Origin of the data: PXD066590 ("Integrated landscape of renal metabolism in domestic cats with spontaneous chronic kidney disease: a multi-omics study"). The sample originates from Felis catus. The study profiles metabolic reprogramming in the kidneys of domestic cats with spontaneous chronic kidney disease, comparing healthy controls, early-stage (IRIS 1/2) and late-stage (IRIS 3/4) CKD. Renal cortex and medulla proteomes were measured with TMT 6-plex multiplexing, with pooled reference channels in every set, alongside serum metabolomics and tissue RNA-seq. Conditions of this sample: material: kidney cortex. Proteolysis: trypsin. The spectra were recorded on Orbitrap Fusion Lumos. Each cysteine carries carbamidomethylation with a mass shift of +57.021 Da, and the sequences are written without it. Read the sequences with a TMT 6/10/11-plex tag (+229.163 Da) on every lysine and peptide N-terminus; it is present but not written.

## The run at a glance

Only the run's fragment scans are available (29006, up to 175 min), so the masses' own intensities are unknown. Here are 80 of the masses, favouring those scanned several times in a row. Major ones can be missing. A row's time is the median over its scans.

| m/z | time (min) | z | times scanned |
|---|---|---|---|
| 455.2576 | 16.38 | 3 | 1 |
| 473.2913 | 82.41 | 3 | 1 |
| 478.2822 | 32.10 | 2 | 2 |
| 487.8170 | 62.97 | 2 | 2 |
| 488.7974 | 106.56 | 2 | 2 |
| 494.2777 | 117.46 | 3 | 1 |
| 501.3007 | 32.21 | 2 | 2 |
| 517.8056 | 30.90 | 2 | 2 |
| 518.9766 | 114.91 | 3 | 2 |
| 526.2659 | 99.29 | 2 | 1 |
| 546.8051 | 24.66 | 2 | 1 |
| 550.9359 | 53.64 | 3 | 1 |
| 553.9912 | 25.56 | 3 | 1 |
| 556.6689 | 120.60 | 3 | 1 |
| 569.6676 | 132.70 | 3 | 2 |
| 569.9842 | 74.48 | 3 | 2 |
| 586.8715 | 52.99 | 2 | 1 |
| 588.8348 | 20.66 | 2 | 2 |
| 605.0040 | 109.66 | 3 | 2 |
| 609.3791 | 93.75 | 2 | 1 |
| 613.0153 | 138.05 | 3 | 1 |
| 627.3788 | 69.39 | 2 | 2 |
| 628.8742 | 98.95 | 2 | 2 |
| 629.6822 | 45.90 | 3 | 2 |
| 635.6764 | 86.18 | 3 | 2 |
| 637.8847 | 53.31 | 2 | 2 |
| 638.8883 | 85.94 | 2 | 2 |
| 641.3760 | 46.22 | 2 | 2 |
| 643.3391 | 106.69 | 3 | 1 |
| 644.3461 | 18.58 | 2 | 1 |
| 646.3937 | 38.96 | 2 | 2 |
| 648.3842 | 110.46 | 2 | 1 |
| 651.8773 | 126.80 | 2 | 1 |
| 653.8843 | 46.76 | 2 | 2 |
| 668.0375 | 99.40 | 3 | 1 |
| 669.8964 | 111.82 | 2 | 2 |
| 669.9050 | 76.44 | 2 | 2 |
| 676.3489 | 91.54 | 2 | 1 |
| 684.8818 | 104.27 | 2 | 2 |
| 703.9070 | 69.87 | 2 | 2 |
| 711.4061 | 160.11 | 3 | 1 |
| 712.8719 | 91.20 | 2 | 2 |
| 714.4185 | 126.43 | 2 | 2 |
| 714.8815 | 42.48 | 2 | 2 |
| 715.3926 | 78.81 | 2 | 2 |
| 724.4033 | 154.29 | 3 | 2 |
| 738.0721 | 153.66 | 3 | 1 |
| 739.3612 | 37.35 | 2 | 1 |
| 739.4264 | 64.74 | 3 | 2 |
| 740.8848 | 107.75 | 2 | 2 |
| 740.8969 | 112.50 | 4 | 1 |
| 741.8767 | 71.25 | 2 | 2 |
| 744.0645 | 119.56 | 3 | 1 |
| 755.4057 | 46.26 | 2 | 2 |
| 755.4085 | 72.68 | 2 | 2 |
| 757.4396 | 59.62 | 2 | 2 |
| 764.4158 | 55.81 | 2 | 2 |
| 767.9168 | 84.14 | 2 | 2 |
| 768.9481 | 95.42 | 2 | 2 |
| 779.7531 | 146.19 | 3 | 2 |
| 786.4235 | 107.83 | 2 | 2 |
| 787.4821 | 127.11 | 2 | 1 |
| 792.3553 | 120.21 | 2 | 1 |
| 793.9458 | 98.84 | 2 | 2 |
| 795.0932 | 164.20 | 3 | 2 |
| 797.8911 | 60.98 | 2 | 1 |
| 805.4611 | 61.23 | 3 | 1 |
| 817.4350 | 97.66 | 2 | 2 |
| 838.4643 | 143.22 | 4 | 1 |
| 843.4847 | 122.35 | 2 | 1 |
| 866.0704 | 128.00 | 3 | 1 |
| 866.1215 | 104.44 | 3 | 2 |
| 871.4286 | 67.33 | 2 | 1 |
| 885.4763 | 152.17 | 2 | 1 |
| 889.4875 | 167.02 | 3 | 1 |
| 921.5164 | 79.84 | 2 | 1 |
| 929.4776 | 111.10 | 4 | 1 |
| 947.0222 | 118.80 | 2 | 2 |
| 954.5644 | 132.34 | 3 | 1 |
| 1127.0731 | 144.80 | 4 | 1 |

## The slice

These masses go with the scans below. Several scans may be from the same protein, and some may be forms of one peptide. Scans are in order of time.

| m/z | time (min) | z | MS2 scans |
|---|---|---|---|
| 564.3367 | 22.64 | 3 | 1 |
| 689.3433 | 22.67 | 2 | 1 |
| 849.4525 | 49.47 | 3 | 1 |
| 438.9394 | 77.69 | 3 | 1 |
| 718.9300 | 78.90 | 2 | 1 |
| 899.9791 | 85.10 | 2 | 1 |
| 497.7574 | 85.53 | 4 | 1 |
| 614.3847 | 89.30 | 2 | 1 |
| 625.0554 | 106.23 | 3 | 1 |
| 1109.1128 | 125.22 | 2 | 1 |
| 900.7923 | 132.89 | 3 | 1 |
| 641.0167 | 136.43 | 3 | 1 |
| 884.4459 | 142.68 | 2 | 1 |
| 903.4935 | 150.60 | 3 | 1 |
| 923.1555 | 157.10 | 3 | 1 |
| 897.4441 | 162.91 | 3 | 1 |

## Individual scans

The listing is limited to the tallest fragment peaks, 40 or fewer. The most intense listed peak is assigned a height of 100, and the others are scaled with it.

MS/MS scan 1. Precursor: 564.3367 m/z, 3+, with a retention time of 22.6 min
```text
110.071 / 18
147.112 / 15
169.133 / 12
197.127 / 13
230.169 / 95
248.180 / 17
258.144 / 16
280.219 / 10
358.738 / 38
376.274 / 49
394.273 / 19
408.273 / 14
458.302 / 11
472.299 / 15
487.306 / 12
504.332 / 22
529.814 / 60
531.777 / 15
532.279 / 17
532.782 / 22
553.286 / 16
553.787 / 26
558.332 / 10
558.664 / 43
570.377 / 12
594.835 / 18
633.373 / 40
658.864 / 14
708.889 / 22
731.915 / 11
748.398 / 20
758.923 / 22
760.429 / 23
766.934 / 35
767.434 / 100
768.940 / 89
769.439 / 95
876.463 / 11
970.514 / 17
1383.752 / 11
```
Annotated peaks:
376.274 → y1
504.332 → y2
633.373 → y3
748.398 → y4
876.463 → y5
358.738 → b2^2+
408.273 → b3^2+
472.299 → b4^2+
529.814 → b5^2+
487.306 → y2-NH3
558.332 → parent-H2O^3+
558.664 → parent-NH3^3+
230.169 → whole tag
Assignment: KEVQDEQK, 0.99

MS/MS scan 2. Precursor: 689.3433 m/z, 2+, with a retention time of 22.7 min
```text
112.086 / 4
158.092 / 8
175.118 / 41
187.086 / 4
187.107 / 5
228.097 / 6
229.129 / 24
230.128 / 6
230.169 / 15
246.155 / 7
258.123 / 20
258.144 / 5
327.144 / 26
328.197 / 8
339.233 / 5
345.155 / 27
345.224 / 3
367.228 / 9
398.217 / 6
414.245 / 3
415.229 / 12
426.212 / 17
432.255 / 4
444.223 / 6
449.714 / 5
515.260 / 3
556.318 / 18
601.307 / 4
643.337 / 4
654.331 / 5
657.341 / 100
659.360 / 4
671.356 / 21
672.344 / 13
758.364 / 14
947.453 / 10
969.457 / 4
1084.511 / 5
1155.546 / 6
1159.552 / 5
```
Annotated peaks: no ion series assigned
Assignment: unassigned

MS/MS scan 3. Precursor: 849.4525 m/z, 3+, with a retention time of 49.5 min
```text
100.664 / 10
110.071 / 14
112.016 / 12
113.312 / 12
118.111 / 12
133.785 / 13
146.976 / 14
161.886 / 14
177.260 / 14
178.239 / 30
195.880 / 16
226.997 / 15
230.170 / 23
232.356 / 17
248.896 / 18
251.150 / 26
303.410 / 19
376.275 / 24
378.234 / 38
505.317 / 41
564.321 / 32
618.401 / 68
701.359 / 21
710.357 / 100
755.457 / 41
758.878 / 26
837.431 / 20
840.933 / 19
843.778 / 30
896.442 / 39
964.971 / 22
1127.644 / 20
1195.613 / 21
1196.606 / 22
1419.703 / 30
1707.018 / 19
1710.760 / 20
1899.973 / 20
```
Annotated peaks:
376.275 → y1
505.317 → y2
618.401 → y3
755.457 → y4
378.234 → y4^2+
1127.644 → y7
564.321 → y7^2+
1419.703 → b10
710.357 → b10^2+
758.878 → b11^2+
896.442 → b13^2+
964.971 → b14^2+
701.359 → b10-H2O^2+
843.778 → parent-NH3^3+
251.150 → internal HL
110.071 → imm. H
230.170 → whole tag
Assignment: KDEESGGGSNPFQHLEK, 0.90

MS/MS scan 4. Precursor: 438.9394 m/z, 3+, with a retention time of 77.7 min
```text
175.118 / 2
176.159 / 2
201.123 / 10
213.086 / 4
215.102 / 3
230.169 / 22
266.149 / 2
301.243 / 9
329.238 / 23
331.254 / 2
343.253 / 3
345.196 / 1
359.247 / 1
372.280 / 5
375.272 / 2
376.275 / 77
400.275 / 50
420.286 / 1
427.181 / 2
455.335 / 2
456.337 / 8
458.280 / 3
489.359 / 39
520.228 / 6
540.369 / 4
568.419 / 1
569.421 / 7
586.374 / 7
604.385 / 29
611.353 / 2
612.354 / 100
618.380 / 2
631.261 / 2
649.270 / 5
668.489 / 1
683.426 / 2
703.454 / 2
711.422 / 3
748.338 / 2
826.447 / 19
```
Annotated peaks:
376.275 → y1
489.359 → y2
604.385 → y3
703.454 → y4
329.238 → b1
400.275 → b2
612.354 → b4
711.422 → b5
826.447 → b6
359.247 → y1-NH3
586.374 → y3-H2O
301.243 → a1
372.280 → a2
683.426 → a5
213.086 → internal PD
215.102 → internal DV
427.181 → internal PDVD
230.169 → whole tag
Assignment: VAPDVDLK, 0.99

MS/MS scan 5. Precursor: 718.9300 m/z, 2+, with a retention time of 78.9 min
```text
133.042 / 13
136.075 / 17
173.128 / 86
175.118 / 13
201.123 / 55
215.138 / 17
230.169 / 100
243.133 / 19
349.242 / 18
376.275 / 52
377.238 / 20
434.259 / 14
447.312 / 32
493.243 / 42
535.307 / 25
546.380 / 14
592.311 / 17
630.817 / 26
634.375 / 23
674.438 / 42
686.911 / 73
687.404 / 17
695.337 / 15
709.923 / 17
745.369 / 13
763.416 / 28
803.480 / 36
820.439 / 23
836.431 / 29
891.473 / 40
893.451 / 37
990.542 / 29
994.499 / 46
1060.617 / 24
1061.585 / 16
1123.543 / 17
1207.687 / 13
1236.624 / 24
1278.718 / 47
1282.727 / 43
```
Annotated peaks:
376.275 → y1
447.312 → y2
546.380 → y3
674.438 → y5
803.480 → y6
1060.617 → y9
377.238 → b1
434.259 → b2
535.307 → b3
634.375 → b4
763.416 → b5
820.439 → b6
891.473 → b7
990.542 → b8
1061.585 → b9
349.242 → a1
709.923 → parent-H2O^2+
230.169 → whole tag
Assignment: FGTVEGAVAK, 0.99

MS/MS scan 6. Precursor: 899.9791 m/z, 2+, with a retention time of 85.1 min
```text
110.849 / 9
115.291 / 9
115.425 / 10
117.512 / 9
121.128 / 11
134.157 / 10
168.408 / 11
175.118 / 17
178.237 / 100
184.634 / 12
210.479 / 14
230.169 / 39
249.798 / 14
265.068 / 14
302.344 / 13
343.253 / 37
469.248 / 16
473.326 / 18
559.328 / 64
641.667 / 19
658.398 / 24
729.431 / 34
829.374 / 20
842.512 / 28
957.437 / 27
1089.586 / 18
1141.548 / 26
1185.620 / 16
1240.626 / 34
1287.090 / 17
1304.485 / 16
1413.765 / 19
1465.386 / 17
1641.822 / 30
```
Annotated peaks:
175.118 → y1
829.374 → y7
957.437 → y9
1141.548 → y11
1240.626 → y12
343.253 → b1
559.328 → b3
658.398 → b4
729.431 → b5
842.512 → b6
230.169 → whole tag
Assignment: LTDVAIGAPGEQENR, 0.99

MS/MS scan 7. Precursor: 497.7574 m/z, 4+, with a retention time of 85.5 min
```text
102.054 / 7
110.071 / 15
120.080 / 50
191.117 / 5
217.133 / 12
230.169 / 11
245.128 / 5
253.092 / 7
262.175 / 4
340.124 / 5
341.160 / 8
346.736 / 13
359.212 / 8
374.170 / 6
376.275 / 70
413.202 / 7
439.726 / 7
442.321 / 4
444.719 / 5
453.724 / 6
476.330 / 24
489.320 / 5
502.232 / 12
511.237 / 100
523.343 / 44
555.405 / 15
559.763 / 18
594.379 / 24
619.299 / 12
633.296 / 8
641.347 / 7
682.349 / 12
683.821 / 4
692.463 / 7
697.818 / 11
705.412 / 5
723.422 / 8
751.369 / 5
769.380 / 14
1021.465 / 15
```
Annotated peaks:
376.275 → y1
523.343 → y2
262.175 → y2^2+
594.379 → y3
723.422 → y4
359.212 → b1
682.349 → b3
769.380 → b4
453.724 → b5^2+
1021.465 → b6
511.237 → b6^2+
341.160 → b6^3+
559.763 → b7^2+
633.296 → b8^2+
697.818 → b9^2+
705.412 → y4-H2O
751.369 → b4-H2O
444.719 → b5-H2O^2+
502.232 → b6-H2O^2+
217.133 → internal PF-CO
245.128 → internal PF
253.092 → internal HD
340.124 → internal SHD
374.170 → internal PFE
102.054 → imm. E
110.071 → imm. H
120.080 → imm. F
230.169 → whole tag
Assignment: EHWSHDPFEAFK, 0.99

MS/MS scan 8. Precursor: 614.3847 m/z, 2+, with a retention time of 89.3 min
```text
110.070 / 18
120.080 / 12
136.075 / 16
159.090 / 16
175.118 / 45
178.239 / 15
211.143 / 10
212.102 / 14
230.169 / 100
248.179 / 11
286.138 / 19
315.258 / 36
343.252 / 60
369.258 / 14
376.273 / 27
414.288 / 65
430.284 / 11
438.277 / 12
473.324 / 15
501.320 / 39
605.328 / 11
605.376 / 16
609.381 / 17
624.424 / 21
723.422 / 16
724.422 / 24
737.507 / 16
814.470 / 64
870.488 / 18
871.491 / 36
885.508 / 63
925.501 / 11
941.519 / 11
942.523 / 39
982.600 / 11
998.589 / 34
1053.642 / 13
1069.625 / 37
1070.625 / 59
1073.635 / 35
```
Annotated peaks:
175.118 → y1
814.470 → y8
885.508 → y9
343.252 → b1
414.288 → b2
624.424 → b4
737.507 → b5
982.600 → b8
1053.642 → b9
315.258 → a1
605.376 → parent-H2O^2+
230.169 → whole tag
Assignment: LAPILSSAAR, 0.99

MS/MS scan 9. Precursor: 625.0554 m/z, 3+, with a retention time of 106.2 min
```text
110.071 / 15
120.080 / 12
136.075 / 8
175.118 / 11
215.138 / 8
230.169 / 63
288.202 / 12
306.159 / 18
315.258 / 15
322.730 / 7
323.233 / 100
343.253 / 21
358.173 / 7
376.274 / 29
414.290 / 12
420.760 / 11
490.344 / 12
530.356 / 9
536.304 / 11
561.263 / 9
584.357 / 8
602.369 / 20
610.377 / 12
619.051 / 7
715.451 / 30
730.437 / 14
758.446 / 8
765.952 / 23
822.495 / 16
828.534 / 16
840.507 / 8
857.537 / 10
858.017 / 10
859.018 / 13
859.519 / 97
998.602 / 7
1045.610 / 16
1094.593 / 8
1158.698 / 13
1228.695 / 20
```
Annotated peaks:
376.274 → y1
323.233 → y3^2+
857.537 → y5
1045.610 → y7
1158.698 → y8
730.437 → y11^2+
765.952 → y12^2+
343.253 → b1
414.290 → b2
602.369 → b4
715.451 → b5
828.534 → b6
1228.695 → b10
840.507 → y5-NH3
420.760 → y5-NH3^2+
584.357 → b4-H2O
998.602 → b8-H2O
315.258 → a1
619.051 → parent-H2O^3+
215.138 → internal TI
230.169 → whole tag
Assignment: IASTILTSPDLRK, 0.99

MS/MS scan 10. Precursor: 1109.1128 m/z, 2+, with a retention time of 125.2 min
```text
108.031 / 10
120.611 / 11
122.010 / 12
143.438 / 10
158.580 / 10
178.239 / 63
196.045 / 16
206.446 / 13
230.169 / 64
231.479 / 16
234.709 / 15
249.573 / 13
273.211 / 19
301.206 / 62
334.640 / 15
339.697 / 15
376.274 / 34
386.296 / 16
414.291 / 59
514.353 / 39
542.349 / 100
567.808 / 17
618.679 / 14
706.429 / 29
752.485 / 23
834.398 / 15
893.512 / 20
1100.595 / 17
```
Annotated peaks:
376.274 → y1
706.429 → y4
301.206 → b1
414.291 → b2
542.349 → b3
752.485 → b5
273.211 → a1
386.296 → a2
514.353 → a3
1100.595 → parent-NH3^2+
230.169 → whole tag
Assignment: ALQPIVSEEEWTQTK, 0.90

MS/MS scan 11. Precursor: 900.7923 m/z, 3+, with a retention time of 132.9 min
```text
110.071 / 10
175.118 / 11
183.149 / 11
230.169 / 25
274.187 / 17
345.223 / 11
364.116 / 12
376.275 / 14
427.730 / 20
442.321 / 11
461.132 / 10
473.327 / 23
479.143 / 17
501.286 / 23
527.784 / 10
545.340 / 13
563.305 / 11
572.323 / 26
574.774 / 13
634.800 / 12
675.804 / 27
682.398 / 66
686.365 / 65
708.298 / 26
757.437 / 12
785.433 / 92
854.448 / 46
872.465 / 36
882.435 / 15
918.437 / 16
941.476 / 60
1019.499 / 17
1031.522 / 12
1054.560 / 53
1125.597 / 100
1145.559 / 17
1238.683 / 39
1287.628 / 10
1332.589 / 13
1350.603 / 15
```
Annotated peaks:
175.118 → y1
274.187 → y2
882.435 → y8
1287.628 → y11
708.298 → b4
918.437 → b6
1031.522 → b7
1145.559 → b8
110.071 → imm. H
230.169 → whole tag
Assignment: GCTCPILNPGLEYLVAGHEDVR via the M+1 peak, 0.85

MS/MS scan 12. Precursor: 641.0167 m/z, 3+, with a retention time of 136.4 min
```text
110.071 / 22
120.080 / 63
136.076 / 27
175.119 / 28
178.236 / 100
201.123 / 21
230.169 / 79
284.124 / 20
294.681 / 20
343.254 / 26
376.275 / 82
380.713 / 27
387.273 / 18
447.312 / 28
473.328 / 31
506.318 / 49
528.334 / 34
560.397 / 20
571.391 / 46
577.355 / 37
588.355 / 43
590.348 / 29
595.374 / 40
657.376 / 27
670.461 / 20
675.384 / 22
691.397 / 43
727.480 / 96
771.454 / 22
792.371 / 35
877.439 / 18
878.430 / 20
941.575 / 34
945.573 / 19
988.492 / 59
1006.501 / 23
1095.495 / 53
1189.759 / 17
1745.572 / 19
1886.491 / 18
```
Annotated peaks:
175.119 → y1
387.273 → y3
571.391 → y5
670.461 → y6
727.480 → y7
941.575 → y9
343.254 → b1
506.318 → b2
577.355 → b3
691.397 → b4
1095.495 → b7
136.076 → imm. Y
230.169 → whole tag
Assignment: LYANCEDVGVAILVR, 0.99

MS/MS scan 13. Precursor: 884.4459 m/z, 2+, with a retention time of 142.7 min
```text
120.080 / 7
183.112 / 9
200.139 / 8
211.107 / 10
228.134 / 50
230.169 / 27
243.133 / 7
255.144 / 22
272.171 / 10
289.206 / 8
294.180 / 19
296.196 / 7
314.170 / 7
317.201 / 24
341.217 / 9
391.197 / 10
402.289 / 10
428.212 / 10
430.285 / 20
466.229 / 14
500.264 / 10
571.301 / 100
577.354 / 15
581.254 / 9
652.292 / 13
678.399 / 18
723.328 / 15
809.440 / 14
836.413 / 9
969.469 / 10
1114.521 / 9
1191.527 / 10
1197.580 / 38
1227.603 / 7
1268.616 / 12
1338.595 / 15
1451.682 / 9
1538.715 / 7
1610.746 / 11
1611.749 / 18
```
Annotated peaks:
272.171 → y2
500.264 → y4
571.301 → y5
1191.527 → y10
1338.595 → y11
1451.682 → y12
317.201 → b1
430.285 → b2
577.354 → b3
678.399 → b4
809.440 → b5
969.469 → b6
1197.580 → b8
1268.616 → b9
255.144 → y2-NH3
289.206 → a1
402.289 → a2
120.080 → imm. F
230.169 → whole tag
Assignment: SIFTMCLDAPMPR, 0.99

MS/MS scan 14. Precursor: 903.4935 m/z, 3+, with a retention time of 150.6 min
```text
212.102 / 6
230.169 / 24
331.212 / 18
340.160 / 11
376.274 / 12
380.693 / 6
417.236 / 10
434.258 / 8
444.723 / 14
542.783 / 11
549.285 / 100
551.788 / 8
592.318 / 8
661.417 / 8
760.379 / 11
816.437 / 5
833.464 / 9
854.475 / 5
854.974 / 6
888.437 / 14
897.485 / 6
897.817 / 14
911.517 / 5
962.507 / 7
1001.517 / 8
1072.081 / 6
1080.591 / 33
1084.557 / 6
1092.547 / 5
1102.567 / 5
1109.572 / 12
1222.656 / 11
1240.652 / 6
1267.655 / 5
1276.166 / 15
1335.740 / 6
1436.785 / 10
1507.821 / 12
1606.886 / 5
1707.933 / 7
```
Annotated peaks:
376.274 → y1
661.417 → y3
331.212 → y3^2+
833.464 → y5
417.236 → y5^2+
962.507 → y6
1109.572 → y7
1222.656 → y8
1335.740 → y9
1436.785 → y10
1507.821 → y11
1606.886 → y12
1707.933 → y13
854.475 → y13^2+
1080.591 → y17^2+
434.258 → b2
549.285 → b3
760.379 → b5
888.437 → b6
1001.517 → b7
1102.567 → b8
816.437 → y5-NH3
1092.547 → y7-NH3
1072.081 → y17-NH3^2+
1084.557 → b8-H2O
897.485 → parent-H2O^3+
897.817 → parent-NH3^3+
212.102 → internal PN
340.160 → internal PNQ
230.169 → whole tag
854.974 → y13^2+ iso1
Assignment: GFDPNQLTVATLLFEGDREK, 0.99

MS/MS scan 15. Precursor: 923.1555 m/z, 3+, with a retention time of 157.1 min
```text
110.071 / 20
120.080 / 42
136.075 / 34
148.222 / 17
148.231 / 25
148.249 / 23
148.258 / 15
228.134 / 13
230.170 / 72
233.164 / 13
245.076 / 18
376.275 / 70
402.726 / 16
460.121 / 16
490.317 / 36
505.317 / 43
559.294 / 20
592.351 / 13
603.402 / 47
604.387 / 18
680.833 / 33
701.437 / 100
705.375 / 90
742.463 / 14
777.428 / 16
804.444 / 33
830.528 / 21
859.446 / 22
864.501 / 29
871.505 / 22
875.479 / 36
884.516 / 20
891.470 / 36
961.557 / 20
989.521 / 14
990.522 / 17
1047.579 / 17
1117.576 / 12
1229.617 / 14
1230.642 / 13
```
Annotated peaks:
376.275 → y1
505.317 → y2
592.351 → y3
777.428 → y5
961.557 → y7
891.470 → y14^2+
742.463 → b5
871.505 → b6
1229.617 → b9
120.080 → imm. F
230.170 → whole tag
Assignment: IQSALEDENMFVLSALNASEK, 0.90

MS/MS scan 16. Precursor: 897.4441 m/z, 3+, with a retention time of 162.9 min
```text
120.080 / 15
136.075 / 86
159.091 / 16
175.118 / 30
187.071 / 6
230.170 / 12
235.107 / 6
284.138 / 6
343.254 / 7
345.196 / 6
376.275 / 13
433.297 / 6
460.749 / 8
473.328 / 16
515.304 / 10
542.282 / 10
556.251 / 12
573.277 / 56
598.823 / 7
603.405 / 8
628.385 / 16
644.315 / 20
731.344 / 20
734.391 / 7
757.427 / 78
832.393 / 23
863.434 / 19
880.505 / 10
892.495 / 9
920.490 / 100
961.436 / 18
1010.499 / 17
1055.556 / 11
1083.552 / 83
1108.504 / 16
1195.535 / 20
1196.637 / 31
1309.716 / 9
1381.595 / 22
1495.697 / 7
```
Annotated peaks:
175.118 → y1
573.277 → y4
644.315 → y5
731.344 → y6
832.393 → y7
961.436 → y8
1108.504 → y9
1195.535 → y10
1381.595 → y12
345.196 → b1
515.304 → b3
628.385 → b4
757.427 → b5
920.490 → b6
1083.552 → b7
1196.637 → b8
1309.716 → b9
556.251 → y4-NH3
892.495 → a6
1055.556 → a7
187.071 → internal GE
235.107 → internal SF
284.138 → internal PW
120.080 → imm. F
136.075 → imm. Y
159.091 → imm. W
230.170 → whole tag
Assignment: DLGLEYYILGESFETSAPWDR, 0.99

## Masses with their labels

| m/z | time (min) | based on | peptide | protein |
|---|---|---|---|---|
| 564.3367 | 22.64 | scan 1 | KEVQDEQK | NQO1 |
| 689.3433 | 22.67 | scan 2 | no label | - |
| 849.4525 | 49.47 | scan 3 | KDEESGGGSNPFQHLEK | COPG1 |
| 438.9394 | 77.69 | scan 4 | VAPDVDLK | GFUS |
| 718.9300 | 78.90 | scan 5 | FGTVEGAVAK | PTGES2 |
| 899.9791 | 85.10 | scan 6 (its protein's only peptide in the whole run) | LTDVAIGAPGEQENR | ITGAX (rests on one peptide) |
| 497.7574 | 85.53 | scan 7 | EHWSHDPFEAFK | GFUS |
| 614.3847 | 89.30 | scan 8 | LAPILSSAAR | COASY |
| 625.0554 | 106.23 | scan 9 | IASTILTSPDLRK | GOT2 |
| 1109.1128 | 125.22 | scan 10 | ALQPIVSEEEWTQTK | CRAT |
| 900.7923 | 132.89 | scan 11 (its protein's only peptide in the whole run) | GCTCPILNPGLEYLVAGHEDVR via the M+1 peak | NTN4 (rests on one peptide) |
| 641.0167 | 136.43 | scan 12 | LYANCEDVGVAILVR | CYGB |
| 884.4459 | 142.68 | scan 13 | SIFTMCLDAPMPR | CRAT |
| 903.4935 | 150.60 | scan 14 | GFDPNQLTVATLLFEGDREK | AGPS |
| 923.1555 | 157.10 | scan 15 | IQSALEDENMFVLSALNASEK | NUP107 |
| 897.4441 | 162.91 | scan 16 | DLGLEYYILGESFETSAPWDR | AGPS |

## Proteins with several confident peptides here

- Scans 4 and 7: 2 peptides of N-acyl-aliphatic-L-amino acid amidohydrolase (GFUS, A0ABI8A0W7). These scans cover residues 139-150 and 327-334 of its 458 residues.
- Scans 10 and 13: 2 peptides of Choline/carnitine acyltransferase domain-containing protein (CRAT, A0ABI7XV32). These scans cover residues 53-67 and 282-294 of its 626 residues.
- Scans 14 and 16: 2 peptides of Alkylglycerone-phosphate synthase (AGPS, A0ABI7ZJI6). These scans cover residues 514-533 and 573-593 of its 715 residues.